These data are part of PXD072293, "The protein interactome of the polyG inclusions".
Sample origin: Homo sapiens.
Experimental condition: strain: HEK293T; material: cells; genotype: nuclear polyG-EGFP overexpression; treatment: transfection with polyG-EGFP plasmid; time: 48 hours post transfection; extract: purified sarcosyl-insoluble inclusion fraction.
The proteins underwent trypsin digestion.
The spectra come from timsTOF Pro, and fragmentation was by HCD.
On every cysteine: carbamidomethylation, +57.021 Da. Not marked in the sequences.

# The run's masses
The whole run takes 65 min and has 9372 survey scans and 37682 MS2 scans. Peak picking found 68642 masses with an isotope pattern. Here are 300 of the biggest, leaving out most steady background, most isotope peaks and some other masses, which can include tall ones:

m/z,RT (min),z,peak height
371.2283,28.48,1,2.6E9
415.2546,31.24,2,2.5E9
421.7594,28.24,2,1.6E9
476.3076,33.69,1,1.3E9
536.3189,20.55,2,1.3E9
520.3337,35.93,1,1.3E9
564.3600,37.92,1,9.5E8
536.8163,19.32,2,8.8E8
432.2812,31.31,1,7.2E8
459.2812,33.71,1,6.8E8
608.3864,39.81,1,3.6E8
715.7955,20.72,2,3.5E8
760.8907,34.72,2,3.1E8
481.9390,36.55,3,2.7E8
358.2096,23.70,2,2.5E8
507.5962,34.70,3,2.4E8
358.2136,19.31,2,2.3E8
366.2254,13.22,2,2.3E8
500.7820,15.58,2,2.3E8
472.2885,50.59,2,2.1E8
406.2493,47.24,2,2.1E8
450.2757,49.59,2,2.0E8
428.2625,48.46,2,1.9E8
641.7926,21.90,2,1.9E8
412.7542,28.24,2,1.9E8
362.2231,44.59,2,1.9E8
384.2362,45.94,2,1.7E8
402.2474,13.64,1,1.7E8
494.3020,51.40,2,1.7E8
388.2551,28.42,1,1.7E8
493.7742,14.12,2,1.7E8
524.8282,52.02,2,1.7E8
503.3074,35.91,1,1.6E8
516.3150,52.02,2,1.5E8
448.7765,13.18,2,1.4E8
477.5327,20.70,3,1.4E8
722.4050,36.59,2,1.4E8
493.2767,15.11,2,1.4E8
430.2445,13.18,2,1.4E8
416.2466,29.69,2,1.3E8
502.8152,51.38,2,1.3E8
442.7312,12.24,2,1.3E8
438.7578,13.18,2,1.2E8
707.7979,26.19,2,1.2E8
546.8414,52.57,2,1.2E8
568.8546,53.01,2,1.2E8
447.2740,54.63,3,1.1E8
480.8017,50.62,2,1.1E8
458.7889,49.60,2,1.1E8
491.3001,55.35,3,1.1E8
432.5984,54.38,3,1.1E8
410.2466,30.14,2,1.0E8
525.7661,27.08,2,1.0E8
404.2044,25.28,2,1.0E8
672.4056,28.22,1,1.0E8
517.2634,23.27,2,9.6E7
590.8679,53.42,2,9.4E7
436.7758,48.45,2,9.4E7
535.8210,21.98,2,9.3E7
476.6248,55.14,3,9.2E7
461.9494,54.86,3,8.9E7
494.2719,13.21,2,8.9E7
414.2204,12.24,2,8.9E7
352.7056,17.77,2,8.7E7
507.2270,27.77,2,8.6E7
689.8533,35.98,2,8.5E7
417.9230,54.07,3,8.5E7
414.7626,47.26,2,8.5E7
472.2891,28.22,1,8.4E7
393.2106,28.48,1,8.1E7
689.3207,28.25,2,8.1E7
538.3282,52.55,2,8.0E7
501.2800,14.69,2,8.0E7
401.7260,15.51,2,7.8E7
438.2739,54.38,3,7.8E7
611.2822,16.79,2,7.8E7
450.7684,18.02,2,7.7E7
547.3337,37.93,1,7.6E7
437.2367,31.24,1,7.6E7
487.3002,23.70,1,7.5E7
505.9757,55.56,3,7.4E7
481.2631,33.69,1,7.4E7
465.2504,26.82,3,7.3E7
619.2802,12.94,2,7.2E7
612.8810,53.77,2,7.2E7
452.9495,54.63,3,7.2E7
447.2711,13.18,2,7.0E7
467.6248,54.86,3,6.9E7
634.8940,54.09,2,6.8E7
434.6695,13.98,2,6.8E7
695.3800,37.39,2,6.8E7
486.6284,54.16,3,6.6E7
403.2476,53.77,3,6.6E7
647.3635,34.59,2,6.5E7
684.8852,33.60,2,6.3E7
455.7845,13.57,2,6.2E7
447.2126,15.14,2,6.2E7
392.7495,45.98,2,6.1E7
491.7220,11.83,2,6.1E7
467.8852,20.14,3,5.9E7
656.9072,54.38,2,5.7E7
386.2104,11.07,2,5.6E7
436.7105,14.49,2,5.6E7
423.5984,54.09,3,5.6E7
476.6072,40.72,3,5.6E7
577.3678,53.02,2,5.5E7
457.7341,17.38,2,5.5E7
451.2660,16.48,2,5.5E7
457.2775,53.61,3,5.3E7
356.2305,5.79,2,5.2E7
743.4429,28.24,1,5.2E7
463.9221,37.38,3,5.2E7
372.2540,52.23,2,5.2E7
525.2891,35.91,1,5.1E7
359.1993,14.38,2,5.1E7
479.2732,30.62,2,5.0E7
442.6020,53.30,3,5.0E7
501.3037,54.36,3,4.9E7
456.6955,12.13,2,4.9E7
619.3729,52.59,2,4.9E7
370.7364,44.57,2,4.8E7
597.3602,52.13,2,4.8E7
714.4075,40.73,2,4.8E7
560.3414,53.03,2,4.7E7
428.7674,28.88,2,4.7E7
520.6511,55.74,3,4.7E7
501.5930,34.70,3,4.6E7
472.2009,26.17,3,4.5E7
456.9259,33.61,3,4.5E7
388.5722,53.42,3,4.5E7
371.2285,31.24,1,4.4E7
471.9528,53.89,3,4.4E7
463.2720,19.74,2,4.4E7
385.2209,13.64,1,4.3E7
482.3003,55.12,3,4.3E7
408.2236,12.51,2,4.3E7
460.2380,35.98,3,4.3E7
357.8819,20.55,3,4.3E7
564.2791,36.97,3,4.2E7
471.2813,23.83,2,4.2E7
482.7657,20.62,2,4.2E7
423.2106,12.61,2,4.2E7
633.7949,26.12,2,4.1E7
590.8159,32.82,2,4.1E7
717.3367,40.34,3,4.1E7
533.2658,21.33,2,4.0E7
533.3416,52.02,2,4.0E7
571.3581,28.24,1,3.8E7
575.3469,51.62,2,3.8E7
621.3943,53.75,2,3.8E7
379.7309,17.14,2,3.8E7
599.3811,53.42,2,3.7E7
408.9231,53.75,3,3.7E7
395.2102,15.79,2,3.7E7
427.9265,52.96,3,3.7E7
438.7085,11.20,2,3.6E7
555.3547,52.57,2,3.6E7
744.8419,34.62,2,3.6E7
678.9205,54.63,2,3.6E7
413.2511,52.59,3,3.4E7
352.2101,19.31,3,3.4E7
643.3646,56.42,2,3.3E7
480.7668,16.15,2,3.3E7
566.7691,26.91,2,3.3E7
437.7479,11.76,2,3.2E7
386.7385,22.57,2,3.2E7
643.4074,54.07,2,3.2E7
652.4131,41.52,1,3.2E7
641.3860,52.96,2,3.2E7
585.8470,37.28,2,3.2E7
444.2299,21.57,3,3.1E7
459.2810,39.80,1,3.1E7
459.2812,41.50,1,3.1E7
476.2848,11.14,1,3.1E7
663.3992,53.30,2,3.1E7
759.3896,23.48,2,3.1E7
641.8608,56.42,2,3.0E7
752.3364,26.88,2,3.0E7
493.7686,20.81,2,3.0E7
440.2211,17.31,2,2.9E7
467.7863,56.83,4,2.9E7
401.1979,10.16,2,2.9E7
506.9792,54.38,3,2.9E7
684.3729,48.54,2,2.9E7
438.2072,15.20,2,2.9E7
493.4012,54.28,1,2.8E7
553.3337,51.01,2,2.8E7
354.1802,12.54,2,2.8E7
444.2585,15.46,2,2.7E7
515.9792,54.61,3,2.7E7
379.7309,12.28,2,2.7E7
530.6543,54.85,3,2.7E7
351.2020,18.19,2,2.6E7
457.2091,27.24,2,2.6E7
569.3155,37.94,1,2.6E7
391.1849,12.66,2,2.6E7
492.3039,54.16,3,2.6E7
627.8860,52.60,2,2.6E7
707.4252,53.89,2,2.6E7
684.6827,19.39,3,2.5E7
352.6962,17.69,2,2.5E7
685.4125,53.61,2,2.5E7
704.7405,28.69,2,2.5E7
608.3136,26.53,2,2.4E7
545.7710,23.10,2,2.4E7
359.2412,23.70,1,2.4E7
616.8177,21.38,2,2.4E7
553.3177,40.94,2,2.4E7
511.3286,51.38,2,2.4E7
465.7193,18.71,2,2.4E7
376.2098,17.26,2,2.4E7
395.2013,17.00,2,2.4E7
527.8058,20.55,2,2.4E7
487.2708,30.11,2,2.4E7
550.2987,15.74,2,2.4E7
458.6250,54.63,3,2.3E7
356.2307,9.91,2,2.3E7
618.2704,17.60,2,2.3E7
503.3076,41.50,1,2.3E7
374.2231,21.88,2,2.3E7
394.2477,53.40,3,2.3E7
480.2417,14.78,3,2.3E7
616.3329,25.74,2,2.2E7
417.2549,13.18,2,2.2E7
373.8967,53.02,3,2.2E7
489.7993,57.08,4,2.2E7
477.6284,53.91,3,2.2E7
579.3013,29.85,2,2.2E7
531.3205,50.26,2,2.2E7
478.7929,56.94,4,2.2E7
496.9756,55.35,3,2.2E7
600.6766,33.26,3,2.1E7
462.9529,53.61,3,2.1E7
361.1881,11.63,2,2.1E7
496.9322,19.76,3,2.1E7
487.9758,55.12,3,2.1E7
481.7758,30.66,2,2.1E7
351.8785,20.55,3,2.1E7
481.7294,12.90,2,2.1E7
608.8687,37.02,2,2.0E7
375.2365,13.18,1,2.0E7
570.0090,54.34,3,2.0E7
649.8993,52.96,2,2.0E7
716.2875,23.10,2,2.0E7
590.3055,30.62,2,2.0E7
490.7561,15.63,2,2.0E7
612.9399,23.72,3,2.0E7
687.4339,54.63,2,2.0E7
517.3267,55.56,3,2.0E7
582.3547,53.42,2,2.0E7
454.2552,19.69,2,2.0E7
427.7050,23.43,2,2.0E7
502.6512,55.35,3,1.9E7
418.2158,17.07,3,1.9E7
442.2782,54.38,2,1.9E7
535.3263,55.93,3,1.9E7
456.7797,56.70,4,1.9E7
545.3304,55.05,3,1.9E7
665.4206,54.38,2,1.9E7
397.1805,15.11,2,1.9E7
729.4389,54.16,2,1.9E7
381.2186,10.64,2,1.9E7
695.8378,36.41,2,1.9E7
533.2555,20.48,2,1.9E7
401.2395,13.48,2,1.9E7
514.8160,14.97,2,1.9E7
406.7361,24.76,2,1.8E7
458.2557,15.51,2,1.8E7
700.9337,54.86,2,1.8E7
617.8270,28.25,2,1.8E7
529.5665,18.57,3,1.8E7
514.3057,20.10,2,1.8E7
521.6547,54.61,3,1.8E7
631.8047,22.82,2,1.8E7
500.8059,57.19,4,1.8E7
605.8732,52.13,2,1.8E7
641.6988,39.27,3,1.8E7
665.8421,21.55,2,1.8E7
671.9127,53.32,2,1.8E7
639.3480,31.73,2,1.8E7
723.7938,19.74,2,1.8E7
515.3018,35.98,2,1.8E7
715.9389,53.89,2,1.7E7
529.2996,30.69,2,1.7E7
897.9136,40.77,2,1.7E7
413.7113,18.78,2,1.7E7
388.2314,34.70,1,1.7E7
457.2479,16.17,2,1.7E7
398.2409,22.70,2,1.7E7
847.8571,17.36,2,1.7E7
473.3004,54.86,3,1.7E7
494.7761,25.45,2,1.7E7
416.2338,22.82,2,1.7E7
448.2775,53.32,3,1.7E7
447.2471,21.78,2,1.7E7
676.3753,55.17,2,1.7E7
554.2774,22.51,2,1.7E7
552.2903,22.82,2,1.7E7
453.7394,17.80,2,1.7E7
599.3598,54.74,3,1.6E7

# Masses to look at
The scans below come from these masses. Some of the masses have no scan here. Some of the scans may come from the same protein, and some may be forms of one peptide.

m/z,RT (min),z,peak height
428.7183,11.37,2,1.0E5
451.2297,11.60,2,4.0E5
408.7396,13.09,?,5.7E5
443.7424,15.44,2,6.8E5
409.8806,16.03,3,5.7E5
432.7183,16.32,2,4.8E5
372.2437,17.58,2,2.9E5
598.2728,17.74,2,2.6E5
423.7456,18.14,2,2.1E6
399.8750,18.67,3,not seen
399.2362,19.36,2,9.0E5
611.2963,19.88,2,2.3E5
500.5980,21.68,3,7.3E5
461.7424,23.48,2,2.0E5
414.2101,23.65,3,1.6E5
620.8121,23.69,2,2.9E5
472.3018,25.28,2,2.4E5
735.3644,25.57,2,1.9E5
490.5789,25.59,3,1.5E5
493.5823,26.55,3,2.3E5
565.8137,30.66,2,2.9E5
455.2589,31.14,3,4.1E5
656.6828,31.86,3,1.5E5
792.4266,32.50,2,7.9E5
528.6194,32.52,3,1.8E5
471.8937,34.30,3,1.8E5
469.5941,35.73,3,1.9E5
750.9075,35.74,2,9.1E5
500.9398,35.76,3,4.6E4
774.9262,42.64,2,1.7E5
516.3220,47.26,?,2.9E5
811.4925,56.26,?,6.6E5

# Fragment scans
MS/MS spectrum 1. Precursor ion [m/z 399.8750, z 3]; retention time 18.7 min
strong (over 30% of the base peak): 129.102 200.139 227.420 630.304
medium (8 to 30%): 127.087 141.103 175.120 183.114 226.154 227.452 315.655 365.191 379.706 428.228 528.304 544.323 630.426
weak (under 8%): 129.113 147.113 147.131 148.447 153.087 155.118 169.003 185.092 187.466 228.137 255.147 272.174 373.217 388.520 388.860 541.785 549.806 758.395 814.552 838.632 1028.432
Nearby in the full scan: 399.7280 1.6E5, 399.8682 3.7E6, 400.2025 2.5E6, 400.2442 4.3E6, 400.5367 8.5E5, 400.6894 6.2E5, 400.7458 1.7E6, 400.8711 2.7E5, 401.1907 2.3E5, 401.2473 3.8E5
Candidate sequences:
  NIDPKPCTPR, high
Source protein: DAZ-associated protein 1 (DAZAP1, Q96EP5)
What each peak is: y5 at 630.304, a2 at 200.139, y7²⁺ at 428.228, internal PK at 226.154, y1 at 175.120, y6²⁺ at 379.706, y5²⁺ at 315.655, b2 at 228.137, y6 at 758.395, y2 at 272.174, imm(R) at 129.113, y3 at 373.217, y2-NH3 at 255.147

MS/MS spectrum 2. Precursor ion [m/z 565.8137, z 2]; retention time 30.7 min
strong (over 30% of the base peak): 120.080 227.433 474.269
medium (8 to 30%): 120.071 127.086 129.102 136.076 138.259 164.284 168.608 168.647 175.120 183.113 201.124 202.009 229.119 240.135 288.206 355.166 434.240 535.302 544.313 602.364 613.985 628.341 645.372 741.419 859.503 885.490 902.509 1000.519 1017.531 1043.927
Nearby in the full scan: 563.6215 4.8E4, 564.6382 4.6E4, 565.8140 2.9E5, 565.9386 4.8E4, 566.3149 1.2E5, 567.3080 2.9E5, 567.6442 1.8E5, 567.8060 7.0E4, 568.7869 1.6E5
Candidate sequences:
  LDGSIK(carb)GELR, low
  LDGSIK(carb)GEIR, low
Mass alone cannot separate the I and L versions.
Source protein: Chromodomain-helicase-DNA-binding protein 1 (CHD1, O14646) (or a close relative)
What each peak is, assuming the first: y4 at 474.269, y5-NH3 at 628.341, y1 at 175.120, y9-NH3 at 1000.519, y5 at 645.372, y2 at 288.206, y8 at 902.509, b2 at 229.119, y9 at 1017.531, y8-NH3 at 885.490, b4-H2O at 355.166, y6-NH3 at 741.419, a2 at 201.124

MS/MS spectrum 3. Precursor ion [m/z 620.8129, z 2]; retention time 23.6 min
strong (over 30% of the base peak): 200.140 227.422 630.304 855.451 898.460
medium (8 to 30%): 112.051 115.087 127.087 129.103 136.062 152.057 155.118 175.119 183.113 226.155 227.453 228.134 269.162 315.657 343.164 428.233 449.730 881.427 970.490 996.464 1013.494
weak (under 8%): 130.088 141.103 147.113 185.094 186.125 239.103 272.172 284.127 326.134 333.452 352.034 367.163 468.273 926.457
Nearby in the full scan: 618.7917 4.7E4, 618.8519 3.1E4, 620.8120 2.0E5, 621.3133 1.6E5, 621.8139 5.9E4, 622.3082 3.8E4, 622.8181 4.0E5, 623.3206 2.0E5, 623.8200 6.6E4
Relative to scan 1, this peptide measures about 43.01 Da heavier. The peaks in common include that scan's b2, y1, y2, y5 and y5²⁺. Moved by the same mass, divided by the ion's charge: scan 1's y7²⁺ to 449.730.
Candidate sequences:
  NIDPK(carb)PCTPR, fairly high
Source protein: DAZ-associated protein 1 (DAZAP1, Q96EP5)
What each peak is: y5 at 630.304, a2 at 200.140, y7 at 898.460, b2 at 228.134, y7²⁺ at 449.730, internal PK(carb) at 269.162, y7-NH3 at 881.427, y1 at 175.119, y8-NH3 at 996.464, y8 at 1013.494, y5²⁺ at 315.657, b3 at 343.164, y2 at 272.172, b3-NH3 at 326.134

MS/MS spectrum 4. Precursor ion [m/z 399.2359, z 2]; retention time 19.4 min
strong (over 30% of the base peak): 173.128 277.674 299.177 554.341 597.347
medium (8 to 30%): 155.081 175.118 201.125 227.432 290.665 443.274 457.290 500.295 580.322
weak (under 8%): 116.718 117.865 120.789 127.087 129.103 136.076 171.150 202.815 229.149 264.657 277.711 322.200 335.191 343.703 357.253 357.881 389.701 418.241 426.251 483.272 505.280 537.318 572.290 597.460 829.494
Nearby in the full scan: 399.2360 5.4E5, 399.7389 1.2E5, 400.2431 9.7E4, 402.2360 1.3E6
Candidate sequences:
  SLPGPK(carb)R, fairly high
Source protein: ATP-dependent RNA helicase DHX15 (DHX15, O43143)
What each peak is: a2 at 173.128, y5²⁺ at 299.177, y5 at 597.347, y4 at 500.295, y5-NH3²⁺ at 290.665, y5-NH3 at 580.322, y1 at 175.118, b2 at 201.125, internal PG at 155.081, y3 at 443.274, internal PG-CO at 127.087, y4-NH3 at 483.272, y3-NH3 at 426.251

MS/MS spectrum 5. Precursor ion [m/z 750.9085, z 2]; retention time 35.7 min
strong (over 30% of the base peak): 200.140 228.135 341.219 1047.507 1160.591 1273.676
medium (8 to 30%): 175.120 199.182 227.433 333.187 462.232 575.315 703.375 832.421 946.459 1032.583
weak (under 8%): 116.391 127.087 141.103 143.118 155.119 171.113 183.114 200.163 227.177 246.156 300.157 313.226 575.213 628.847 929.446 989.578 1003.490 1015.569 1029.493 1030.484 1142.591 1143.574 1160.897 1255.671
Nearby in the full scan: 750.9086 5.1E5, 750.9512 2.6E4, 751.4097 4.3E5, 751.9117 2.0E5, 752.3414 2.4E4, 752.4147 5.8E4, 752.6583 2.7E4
Candidate sequences:
  NILLTNEQLESAR, high
Source protein: Sideroflexin-1 (SFXN1, Q9H9B4)
What each peak is: a2 at 200.140, b2 at 228.135, y9 at 1047.507, y10 at 1160.591, b3 at 341.219, y11 at 1273.676, y8 at 946.459, y6 at 703.375, y3 at 333.187, y5 at 575.315, y4 at 462.232, y7 at 832.421, internal IL-CO at 199.182, y1 at 175.120, y10-NH3 at 1143.574, internal IL at 227.177, a3 at 313.226, y10-H2O at 1142.591, y9-NH3 at 1030.484, y2 at 246.156, y9-H2O at 1029.493

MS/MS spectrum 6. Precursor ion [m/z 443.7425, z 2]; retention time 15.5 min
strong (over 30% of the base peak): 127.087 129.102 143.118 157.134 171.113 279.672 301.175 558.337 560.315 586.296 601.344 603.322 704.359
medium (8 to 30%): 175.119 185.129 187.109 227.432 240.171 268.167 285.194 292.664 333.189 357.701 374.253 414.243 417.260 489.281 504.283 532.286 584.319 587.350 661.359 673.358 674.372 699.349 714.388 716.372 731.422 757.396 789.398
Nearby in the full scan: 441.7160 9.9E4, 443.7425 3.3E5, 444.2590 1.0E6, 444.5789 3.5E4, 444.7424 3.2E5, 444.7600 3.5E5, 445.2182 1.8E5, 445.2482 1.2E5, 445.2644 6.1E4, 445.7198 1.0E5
Candidate sequences:
  AVDPK(carb)TGR, fairly high
Source protein: Serine hydroxymethyltransferase, mitochondrial (SHMT2, P34897)
What each peak is: a2 at 143.118, y5 at 601.344, b2 at 171.113, y5²⁺ at 301.175, y5-NH3 at 584.319, y1 at 175.119, y6 at 716.372, y3 at 333.189, y6-NH3 at 699.349, y5-NH3²⁺ at 292.664

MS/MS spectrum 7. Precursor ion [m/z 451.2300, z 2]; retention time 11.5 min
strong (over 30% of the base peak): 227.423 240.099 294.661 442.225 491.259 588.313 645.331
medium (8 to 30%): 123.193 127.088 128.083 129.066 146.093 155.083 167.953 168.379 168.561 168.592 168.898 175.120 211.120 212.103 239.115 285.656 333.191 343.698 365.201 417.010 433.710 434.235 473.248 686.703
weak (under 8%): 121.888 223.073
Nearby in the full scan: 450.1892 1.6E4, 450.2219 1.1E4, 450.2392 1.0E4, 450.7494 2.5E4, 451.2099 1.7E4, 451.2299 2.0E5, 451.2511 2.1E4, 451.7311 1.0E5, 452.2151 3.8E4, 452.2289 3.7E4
Candidate sequences:
  QQGPGTGTR, high
Source protein: TAF6-like RNA polymerase II p300/CBP-associated factor-associated factor 65 kDa subunit 6L (TAF6L, Q9Y6J9)
What each peak is: y7 at 645.331, parent-H2O²⁺ at 442.225, y6 at 588.313, y5 at 491.259, y6²⁺ at 294.661, b2-NH3 at 240.099, internal GP-CO at 127.088, y1 at 175.120, y3 at 333.191, b2-H2O at 239.115, y4 at 434.235, y6-H2O²⁺ at 285.656, y5-H2O at 473.248, internal GP at 155.083, internal GPG at 212.103

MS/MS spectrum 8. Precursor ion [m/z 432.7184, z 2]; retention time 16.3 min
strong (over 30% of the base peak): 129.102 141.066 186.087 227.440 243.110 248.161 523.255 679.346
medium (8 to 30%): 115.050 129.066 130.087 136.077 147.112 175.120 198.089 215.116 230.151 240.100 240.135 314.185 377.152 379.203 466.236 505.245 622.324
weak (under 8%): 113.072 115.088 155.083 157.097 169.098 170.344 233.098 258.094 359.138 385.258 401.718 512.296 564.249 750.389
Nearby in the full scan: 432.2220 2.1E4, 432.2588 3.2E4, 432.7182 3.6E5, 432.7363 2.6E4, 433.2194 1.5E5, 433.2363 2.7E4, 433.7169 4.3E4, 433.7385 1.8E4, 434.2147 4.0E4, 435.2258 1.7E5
Candidate sequences:
  GGAGVGSMTK, high
Source protein: Small ribosomal subunit protein eS19 (RPS19, P39019)
What each peak is: y5 at 523.255, y7 at 679.346, y1-H2O at 129.102, y2 at 248.161, b4 at 243.110, b3 at 186.087, b2 at 115.050, y6 at 622.324, y1 at 147.112, internal GA at 129.066, a4 at 215.116, y5-H2O at 505.245, y3 at 379.203, y1-NH3 at 130.087, y4 at 466.236, y2-H2O at 230.151, internal GSMT at 377.152, internal GV at 157.097, y8 at 750.389, internal MT at 233.098

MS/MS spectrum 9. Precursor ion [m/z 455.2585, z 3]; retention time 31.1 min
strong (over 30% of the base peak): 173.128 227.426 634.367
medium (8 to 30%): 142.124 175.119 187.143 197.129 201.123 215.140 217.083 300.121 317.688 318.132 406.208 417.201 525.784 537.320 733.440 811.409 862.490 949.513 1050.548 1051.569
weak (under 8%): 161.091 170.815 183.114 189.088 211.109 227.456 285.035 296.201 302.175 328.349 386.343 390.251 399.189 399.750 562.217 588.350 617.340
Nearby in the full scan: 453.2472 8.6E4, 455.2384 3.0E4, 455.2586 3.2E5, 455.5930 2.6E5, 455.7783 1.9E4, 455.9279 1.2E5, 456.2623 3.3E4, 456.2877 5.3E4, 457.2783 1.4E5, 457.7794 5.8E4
Candidate sequences:
  ITVTSEVPFSKR, high
Source protein: Large ribosomal subunit protein eL22 (RPL22, P35268)
What each peak is: y5 at 634.367, internal TV-CO at 173.128, y5²⁺ at 317.688, y9 at 1050.548, a2 at 187.143, y8 at 949.513, internal TV at 201.123, internal TSE at 318.132, internal TSE-H2O at 300.121, y1 at 175.119, b2 at 215.140, y6 at 733.440, y7 at 862.490, y9²⁺ at 525.784, y4 at 537.320, internal SE at 217.083, b2-H2O at 197.129, internal VTSE at 417.201, y5-NH3 at 617.340, internal TS at 189.088, y3 at 390.251, b3-H2O at 296.201, internal TS-CO at 161.091, internal TV-H2O at 183.114

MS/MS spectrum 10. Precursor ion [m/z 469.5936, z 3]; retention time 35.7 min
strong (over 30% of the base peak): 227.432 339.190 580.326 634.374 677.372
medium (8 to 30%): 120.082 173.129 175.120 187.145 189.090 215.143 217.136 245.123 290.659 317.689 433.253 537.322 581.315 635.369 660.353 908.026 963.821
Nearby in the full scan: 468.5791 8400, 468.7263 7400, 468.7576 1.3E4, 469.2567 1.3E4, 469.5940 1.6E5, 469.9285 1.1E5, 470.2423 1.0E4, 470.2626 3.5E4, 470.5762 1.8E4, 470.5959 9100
Candidate sequences:
  ITVTSEVPFSK(carb)R, low
Source protein: Large ribosomal subunit protein eL22 (RPL22, P35268), if the peptide is right
What each peak is: y5 at 677.372, y5²⁺ at 339.190, y4 at 580.326, y3 at 433.253, y1 at 175.120, imm(F) at 120.082, b2 at 215.143, y5-NH3 at 660.353, a2 at 187.145, y4²⁺ at 290.659

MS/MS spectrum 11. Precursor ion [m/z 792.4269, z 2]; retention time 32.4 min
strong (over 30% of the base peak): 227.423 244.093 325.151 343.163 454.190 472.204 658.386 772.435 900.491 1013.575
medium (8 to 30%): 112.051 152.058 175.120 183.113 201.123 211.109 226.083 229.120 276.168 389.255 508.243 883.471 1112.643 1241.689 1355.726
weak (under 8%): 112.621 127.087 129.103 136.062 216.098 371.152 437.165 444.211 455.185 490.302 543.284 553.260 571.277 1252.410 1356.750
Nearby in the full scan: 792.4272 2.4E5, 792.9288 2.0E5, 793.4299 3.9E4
Candidate sequences:
  EVNEVIQNPATITR, high
Source protein: E3 ubiquitin-protein ligase ARIH1 (ARIH1, Q9Y4X5)
What each peak is: y9 at 1013.575, y8 at 900.491, y6 at 658.386, internal NE at 244.093, y7 at 772.435, b3 at 343.163, b4 at 472.204, b3-H2O at 325.151, b4-H2O at 454.190, y10 at 1112.643, a2 at 201.123, y11 at 1241.689, b2 at 229.120, internal NE-H2O at 226.083, y2 at 276.168, y1 at 175.120, y8-NH3 at 883.471, y12 at 1355.726, b2-H2O at 211.109, y3 at 389.255, b5 at 571.277, b4-NH3 at 455.185, y4 at 490.302, a4 at 444.211, internal NE-CO at 216.098, b5-H2O at 553.260

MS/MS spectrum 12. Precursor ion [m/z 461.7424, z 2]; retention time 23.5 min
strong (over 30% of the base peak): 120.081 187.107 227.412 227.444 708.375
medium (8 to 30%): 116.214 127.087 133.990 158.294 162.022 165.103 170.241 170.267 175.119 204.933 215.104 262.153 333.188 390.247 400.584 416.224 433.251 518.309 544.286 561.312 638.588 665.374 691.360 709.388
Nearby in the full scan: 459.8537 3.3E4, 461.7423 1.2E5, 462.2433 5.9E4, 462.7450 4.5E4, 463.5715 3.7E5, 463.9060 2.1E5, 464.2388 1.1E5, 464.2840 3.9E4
Candidate sequences:
  DVFQK(carb)SR, fairly high
Source protein: TAF6-like RNA polymerase II p300/CBP-associated factor-associated factor 65 kDa subunit 6L (TAF6L, Q9Y6J9)
What each peak is: a2 at 187.107, imm(F) at 120.081, y5 at 708.375, b2 at 215.104, y4 at 561.312, y1 at 175.119, y2 at 262.153, y5-NH3 at 691.360, y4-NH3 at 544.286, y3-NH3 at 416.224, y3 at 433.251

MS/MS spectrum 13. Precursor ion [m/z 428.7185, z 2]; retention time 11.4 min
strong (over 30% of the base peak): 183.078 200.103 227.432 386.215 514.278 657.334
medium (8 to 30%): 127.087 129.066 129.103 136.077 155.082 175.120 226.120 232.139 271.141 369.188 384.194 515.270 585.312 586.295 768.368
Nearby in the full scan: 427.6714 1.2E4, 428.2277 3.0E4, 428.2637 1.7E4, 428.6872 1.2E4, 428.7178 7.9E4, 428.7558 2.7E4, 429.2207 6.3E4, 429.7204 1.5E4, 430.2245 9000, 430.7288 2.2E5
Candidate sequences:
  AQAAEPNR, fairly high
Source protein: TAF6-like RNA polymerase II p300/CBP-associated factor-associated factor 65 kDa subunit 6L (TAF6L, Q9Y6J9)
What each peak is: y6 at 657.334, y3 at 386.215, b2 at 200.103, b2-NH3 at 183.078, y5 at 586.295, y1 at 175.120, y7-H2O²⁺ at 384.194, b3 at 271.141, y3-NH3 at 369.188, y7-NH3 at 768.368

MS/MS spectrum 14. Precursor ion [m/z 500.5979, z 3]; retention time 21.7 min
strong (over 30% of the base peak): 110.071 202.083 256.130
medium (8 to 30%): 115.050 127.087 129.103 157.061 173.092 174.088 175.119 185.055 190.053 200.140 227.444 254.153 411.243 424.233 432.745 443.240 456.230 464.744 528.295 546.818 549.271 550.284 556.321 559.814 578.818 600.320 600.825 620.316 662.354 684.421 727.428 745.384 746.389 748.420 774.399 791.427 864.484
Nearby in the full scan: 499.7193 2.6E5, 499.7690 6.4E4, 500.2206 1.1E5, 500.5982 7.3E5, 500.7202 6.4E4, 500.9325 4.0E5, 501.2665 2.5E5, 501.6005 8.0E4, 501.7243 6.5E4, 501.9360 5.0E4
Candidate sequences:
  SNVTAVHK(carb)ANIM(ox)R, medium
Source protein: Isocitrate dehydrogenase [NAD] subunit alpha, mitochondrial (IDH3A, P50213), if the peptide is right
What each peak is: b2 at 202.083, imm(H) at 110.071, b2-NH3 at 185.055, y5 at 620.316, y7²⁺ at 464.744, y7-NH3²⁺ at 456.230, y5-CH4SO at 556.321, y1 at 175.119, y7-CH4SO²⁺ at 432.745, y7-CH4SO at 864.484, a2 at 174.088, y10²⁺ 13C at 600.825, internal TA at 173.092, y6 at 791.427, y10²⁺ at 600.320, y6-NH3 at 774.399

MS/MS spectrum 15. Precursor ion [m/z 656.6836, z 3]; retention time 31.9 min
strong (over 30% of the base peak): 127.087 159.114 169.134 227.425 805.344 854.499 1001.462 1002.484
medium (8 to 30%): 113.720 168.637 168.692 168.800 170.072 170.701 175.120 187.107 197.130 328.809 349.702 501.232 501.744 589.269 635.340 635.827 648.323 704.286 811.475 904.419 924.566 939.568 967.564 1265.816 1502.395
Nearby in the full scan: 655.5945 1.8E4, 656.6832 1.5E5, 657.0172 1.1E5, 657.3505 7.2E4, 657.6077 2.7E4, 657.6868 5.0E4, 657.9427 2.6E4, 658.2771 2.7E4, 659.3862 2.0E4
Candidate sequences:
  QRELK(carb)VGIPVTDENGNR, fairly high
Source protein: Sideroflexin-1 (SFXN1, Q9H9B4)
What each peak is: y9 at 1001.462, y7 at 805.344, internal PV-CO at 169.134, b7 at 854.499, y9²⁺ at 501.232, y8 at 904.419, a8 at 939.568, b8 at 967.564, internal PV at 197.130, y6 at 704.286, y5 at 589.269, y1 at 175.120, b5²⁺ at 349.702, y12²⁺ at 635.827

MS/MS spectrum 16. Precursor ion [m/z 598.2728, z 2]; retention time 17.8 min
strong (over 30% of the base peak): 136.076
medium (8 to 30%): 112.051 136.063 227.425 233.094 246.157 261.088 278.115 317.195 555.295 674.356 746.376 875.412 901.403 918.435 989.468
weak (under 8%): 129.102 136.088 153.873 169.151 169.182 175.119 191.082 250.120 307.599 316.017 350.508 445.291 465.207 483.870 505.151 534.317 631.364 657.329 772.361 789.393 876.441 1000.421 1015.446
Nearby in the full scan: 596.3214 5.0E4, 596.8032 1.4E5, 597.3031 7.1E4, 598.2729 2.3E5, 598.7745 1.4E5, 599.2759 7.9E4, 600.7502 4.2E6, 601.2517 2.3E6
Candidate sequences:
  YNEDDAK(carb)AAR, low
Source protein: E3 ubiquitin-protein ligase ARIH1 (ARIH1, Q9Y4X5), if the peptide is right
What each peak is: imm(Y) at 136.076, y8-NH3 at 901.403, b2 at 278.115, y3 at 317.195, b2-NH3 at 261.088, y8 at 918.435, y6 at 674.356, y2 at 246.157, y9-NH3 at 1015.446, y7 at 789.393, y1 at 175.119, a2 at 250.120, y7-NH3 at 772.361, y6-NH3 at 657.329

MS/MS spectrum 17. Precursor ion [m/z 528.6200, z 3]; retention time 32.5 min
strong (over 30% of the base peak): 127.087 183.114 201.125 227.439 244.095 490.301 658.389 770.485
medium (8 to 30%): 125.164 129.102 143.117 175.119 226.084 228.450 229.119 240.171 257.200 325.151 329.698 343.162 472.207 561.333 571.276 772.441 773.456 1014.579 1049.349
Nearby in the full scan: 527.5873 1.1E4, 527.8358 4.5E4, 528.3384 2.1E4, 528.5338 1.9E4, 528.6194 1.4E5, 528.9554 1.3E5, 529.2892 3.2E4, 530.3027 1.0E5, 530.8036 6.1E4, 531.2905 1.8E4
The same neutral mass as scan 11, in a different charge state and at about the same time. Shared peaks include scan 11's b2, b3, b4, b5, y1, y4, y6 and y7.
Candidate sequences:
  EVNEVIQNPATITR, high
Source protein: E3 ubiquitin-protein ligase ARIH1 (ARIH1, Q9Y4X5)
What each peak is: y6 at 658.389, internal NE at 244.095, a2 at 201.125, y4 at 490.301, b3 at 343.162, y1 at 175.119, y5 at 561.333, b3-H2O at 325.151, y7 at 772.441, b4 at 472.207, internal NE-H2O at 226.084, y6²⁺ at 329.698, b5 at 571.276, b2 at 229.119

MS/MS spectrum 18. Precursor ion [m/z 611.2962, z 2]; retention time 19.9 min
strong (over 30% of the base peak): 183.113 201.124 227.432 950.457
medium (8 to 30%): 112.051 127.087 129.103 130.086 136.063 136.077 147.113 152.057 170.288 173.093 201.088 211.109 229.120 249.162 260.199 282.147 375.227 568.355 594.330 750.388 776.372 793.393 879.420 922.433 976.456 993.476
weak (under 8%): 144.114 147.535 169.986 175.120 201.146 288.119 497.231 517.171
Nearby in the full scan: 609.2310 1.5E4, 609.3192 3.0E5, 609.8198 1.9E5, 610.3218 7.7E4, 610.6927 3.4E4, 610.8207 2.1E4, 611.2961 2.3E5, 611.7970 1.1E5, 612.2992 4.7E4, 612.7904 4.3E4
Candidate sequences:
  EVAESCK(carb)DIK, fairly high
Source protein: Isocitrate dehydrogenase [NAD] subunit alpha, mitochondrial (IDH3A, P50213)
What each peak is: a2 at 201.124, b2 at 229.120, y6-NH3 at 776.372, internal AE at 201.088, y2 at 260.199, y1-H2O at 129.103, y1 at 147.113, y6 at 793.393, y8 at 993.476, internal AE-CO at 173.093, y8-NH3 at 976.456, b3-H2O at 282.147, b2-H2O at 211.109, y7 at 922.433, y1-NH3 at 130.086, y3 at 375.227, internal AES at 288.119

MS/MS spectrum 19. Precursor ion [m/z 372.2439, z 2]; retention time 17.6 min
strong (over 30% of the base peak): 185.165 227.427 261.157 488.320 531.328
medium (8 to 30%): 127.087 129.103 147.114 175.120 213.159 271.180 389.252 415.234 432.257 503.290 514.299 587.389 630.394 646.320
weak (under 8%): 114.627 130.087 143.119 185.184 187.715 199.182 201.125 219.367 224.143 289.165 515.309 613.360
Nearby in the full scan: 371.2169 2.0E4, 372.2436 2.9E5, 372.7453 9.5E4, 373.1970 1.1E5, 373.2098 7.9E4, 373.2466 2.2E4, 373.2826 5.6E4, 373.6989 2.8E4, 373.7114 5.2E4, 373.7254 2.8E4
Candidate sequences:
  LVVK(carb)GGK, fairly high
Source protein: Large ribosomal subunit protein eL22 (RPL22, P35268)
What each peak is: a2 at 185.165, y5 at 531.328, y3 at 261.157, y5-NH3 at 514.299, b2 at 213.159, y1-H2O at 129.103, y1 at 147.114, y6 at 630.394, y4 at 432.257, y4-NH3 at 415.234, y6-NH3 at 613.360, y1-NH3 at 130.087

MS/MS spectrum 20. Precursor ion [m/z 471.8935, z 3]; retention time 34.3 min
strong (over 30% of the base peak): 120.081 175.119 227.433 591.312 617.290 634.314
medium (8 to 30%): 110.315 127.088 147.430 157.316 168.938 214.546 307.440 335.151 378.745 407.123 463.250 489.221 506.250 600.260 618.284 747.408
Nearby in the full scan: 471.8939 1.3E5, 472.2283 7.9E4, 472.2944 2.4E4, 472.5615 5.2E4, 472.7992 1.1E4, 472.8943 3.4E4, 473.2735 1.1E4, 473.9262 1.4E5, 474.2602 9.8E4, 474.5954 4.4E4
Candidate sequences:
  M(ox)SDGLFLQK(carb)CR, fairly high
Source protein: Isocitrate dehydrogenase [NAD] subunit alpha, mitochondrial (IDH3A, P50213)
What each peak is: imm(F) at 120.081, y4 at 634.314, y4-NH3 at 617.290, y1 at 175.119, y3 at 506.250, y2 at 335.151, y3-NH3 at 489.221, b4 at 407.123, y5 at 747.408

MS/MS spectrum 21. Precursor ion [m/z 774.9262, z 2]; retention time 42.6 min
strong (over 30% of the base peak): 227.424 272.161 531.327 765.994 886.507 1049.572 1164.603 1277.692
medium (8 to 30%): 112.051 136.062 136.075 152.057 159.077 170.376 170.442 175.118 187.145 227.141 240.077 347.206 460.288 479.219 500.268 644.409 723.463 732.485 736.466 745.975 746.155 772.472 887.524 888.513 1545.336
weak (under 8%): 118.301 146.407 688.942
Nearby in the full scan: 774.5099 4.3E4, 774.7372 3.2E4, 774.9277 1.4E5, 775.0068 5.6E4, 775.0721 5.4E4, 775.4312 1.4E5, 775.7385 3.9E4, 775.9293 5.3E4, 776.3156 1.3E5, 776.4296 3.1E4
Candidate sequences:
  TGLIDYNQLALTAR, high
Source protein: Serine hydroxymethyltransferase, mitochondrial (SHMT2, P34897)
What each peak is: y10 at 1164.603, b3 at 272.161, y9 at 1049.572, y8 at 886.507, y11 at 1277.692, y5 at 531.327, b2 at 159.077, y7 at 772.472, y6 at 644.409, y3 at 347.206, y1 at 175.118, y4 at 460.288, imm(Y) at 136.075, b5 at 500.268

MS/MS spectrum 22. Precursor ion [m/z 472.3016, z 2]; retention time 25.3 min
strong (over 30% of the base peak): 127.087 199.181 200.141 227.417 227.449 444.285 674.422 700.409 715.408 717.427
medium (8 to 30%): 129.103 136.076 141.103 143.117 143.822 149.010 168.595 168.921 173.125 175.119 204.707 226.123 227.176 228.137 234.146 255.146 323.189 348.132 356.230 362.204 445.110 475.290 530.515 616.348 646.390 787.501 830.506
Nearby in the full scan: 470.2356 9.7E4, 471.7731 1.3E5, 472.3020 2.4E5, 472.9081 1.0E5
Candidate sequences:
  IIAK(carb)LQSK, fairly high
Source protein: ATP-dependent RNA helicase DHX15 (DHX15, O43143)
What each peak is: a2 at 199.181, y6-NH3 at 700.409, y6 at 717.427, y4 at 475.290, y2 at 234.146, y1-H2O at 129.103, b2 at 227.176, y3 at 362.204, internal IAK(carb) at 356.230, y5 at 646.390, y7 at 830.506

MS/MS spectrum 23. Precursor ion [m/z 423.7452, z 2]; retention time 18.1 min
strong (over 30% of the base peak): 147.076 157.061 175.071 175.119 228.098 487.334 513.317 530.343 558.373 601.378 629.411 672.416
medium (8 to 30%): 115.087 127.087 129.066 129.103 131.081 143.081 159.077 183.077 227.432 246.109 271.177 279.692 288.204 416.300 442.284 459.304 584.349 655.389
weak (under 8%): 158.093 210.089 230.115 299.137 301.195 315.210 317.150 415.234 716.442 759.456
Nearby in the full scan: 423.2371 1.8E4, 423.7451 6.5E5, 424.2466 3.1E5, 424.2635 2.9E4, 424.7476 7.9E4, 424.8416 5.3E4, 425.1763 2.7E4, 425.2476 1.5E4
Candidate sequences:
  SSAAAK(carb)LR, fairly high
Source protein: Centromere protein V (CENPV, Q7Z7K6)
What each peak is: y5 at 601.378, y4 at 530.343, a2 at 147.076, b3-H2O at 228.098, y6 at 672.416, b2-H2O at 157.061, b2 at 175.071, y1 at 175.119, y4-NH3 at 513.317, b3 at 246.109, internal AA-CO at 115.087, y3 at 459.304, y2 at 288.204, internal AA at 143.081, internal SA-CO at 131.081, y5-NH3 at 584.349, y6-NH3 at 655.389, internal SA at 159.077, y3-NH3 at 442.284, y2-NH3 at 271.177, y7 at 759.456, b4 at 317.150, y5²⁺ at 301.195, b4-H2O at 299.137, y1-NH3 at 158.093, internal SAA at 230.115, parent-NH3²⁺ at 415.234

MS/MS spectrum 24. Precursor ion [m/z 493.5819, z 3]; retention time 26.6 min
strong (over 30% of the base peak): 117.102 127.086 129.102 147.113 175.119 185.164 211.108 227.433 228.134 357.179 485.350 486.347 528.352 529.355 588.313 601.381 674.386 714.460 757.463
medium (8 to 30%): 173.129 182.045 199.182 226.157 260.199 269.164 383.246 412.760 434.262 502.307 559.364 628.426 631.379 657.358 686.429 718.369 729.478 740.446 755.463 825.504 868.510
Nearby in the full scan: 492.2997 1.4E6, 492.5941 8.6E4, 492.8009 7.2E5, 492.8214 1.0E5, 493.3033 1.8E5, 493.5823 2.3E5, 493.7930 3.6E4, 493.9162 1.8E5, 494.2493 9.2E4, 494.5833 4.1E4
Candidate sequences: no reliable match

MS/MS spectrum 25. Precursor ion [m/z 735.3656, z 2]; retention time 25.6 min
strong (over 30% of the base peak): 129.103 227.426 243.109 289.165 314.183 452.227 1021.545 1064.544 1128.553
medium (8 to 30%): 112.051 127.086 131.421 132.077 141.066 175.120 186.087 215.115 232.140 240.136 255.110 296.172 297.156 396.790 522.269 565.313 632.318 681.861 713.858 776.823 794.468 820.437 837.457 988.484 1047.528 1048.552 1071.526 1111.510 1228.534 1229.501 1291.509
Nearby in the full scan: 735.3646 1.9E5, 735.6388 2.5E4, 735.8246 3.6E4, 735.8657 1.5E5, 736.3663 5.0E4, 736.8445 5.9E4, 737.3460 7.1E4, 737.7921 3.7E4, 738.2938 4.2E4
Relative to scan 8, this peptide measures about 605.29 Da heavier. Shared peaks include scan 8's b3 and b4. Moved by the same mass: scan 8's y4 to 1071.526 (y9 here), y5 to 1128.553 (y10 here).
Candidate sequences:
  GGAGVGSM(ox)TK(carb)IYGGR, fairly high
Source protein: Small ribosomal subunit protein eS19 (RPS19, P39019)
What each peak is: b4 at 243.109, y4 at 452.227, y10 at 1128.553, y3 at 289.165, y5 at 565.313, y1 at 175.120, y2-NH3 at 215.115, y9 at 1071.526, b3 at 186.087, y7 at 837.457, y10-NH3 at 1111.510, y7-NH3 at 820.437, y2 at 232.140

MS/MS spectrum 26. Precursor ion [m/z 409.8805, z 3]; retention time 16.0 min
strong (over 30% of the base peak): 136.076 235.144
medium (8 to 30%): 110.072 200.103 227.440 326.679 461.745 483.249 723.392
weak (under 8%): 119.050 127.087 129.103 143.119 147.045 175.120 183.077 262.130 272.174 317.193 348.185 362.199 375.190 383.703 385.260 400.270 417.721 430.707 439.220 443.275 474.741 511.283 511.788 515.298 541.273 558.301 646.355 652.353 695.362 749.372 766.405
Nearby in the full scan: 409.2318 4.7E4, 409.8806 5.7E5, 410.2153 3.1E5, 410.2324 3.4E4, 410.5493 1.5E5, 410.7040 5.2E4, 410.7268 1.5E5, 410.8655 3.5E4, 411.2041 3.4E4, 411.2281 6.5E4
Candidate sequences:
  YVAQAHDK(carb)PR, medium
  (carb)-YVAQAHDKPR, very low
The site of the modification is ambiguous.
Source protein: Heat shock protein 75 kDa, mitochondrial (TRAP1, Q12931)
What each peak is, assuming the first: imm(Y) at 136.076, a2 at 235.144, internal AQ at 200.103, imm(H) at 110.072, y8²⁺ at 483.249, y5²⁺ at 348.185, y5 at 695.362, y6-NH3 at 749.372, y4 at 558.301, y2 at 272.174, y7-NH3²⁺ at 439.220, y1 at 175.120, y6 at 766.405, y3 at 443.275, y6²⁺ at 383.703, y8-NH3²⁺ at 474.741, y4-NH3 at 541.273, y6-NH3²⁺ at 375.190

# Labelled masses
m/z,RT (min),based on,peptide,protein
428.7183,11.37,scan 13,AQAAEPNR,TAF6L
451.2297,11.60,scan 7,QQGPGTGTR,TAF6L
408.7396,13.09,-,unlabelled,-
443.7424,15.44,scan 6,AVDPK(carb)TGR,SHMT2
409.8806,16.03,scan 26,YVAQAHDK(carb)PR (site uncertain),TRAP1
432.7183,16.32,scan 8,GGAGVGSMTK,RPS19
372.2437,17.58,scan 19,LVVK(carb)GGK,RPL22
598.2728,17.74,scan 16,YNEDDAK(carb)AAR (only a guess),"ARIH1, if the peptide is right"
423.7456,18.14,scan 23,SSAAAK(carb)LR,CENPV
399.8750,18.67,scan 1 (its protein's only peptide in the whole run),NIDPKPCTPR,DAZAP1 (rests on one peptide)
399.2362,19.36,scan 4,SLPGPK(carb)R,DHX15
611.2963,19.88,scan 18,EVAESCK(carb)DIK,IDH3A
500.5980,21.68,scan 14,SNVTAVHK(carb)ANIM(ox)R (uncertain),"IDH3A, if the peptide is right"
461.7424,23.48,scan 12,DVFQK(carb)SR,TAF6L
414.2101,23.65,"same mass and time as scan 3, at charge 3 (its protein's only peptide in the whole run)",NIDPK(carb)PCTPR,DAZAP1 (rests on one peptide)
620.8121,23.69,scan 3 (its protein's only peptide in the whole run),NIDPK(carb)PCTPR,DAZAP1 (rests on one peptide)
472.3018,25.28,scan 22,IIAK(carb)LQSK,DHX15
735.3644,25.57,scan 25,GGAGVGSM(ox)TK(carb)IYGGR,RPS19
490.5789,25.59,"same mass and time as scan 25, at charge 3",GGAGVGSM(ox)TK(carb)IYGGR,RPS19
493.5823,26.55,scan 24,unlabelled,-
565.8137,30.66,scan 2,LDGSIK(carb)GELR (I or L uncertain),CHD1 (or a close relative)
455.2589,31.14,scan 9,ITVTSEVPFSKR,RPL22
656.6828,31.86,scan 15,QRELK(carb)VGIPVTDENGNR,SFXN1
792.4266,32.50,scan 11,EVNEVIQNPATITR,ARIH1
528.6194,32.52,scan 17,EVNEVIQNPATITR,ARIH1
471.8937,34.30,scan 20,M(ox)SDGLFLQK(carb)CR,IDH3A
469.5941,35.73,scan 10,ITVTSEVPFSK(carb)R (only a guess),"RPL22, if the peptide is right"
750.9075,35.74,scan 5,NILLTNEQLESAR,SFXN1
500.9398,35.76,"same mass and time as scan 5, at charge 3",NILLTNEQLESAR,SFXN1
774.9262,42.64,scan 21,TGLIDYNQLALTAR,SHMT2
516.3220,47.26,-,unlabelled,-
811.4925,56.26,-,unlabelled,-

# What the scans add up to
- Scans 4 and 22: 2 peptides of ATP-dependent RNA helicase DHX15 (DHX15, O43143). These scans cover residues 180-186 and 783-790 of its 795 residues.
- Scans 5 and 15: 2 peptides of Sideroflexin-1 (SFXN1, Q9H9B4). These scans cover residues 36-48 and 198-214 of its 322 residues.
- Scans 6 and 21: 2 peptides of Serine hydroxymethyltransferase, mitochondrial (SHMT2, P34897). These scans cover residues 201-214 and 298-305 of its 504 residues.
- Scans 7, 12 and 13: 3 peptides of TAF6-like RNA polymerase II p300/CBP-associated factor-associated factor 65 kDa subunit 6L (TAF6L, Q9Y6J9). These scans cover residues 374-381 and 536-551 of its 622 residues.
- Scans 8 and 25: 2 peptides of Small ribosomal subunit protein eS19 (RPS19, P39019). These scans cover residues 68-82 of its 145 residues.
- Scans 9 and 19: 2 peptides of Large ribosomal subunit protein eL22 (RPL22, P35268). These scans cover residues 7-13 and 70-81 of its 128 residues. Scan 10 may belong here too.
- Scans 18 and 20: 2 peptides of Isocitrate dehydrogenase [NAD] subunit alpha, mitochondrial (IDH3A, P50213). These scans cover residues 206-226 of its 366 residues. Scan 14 may belong here too.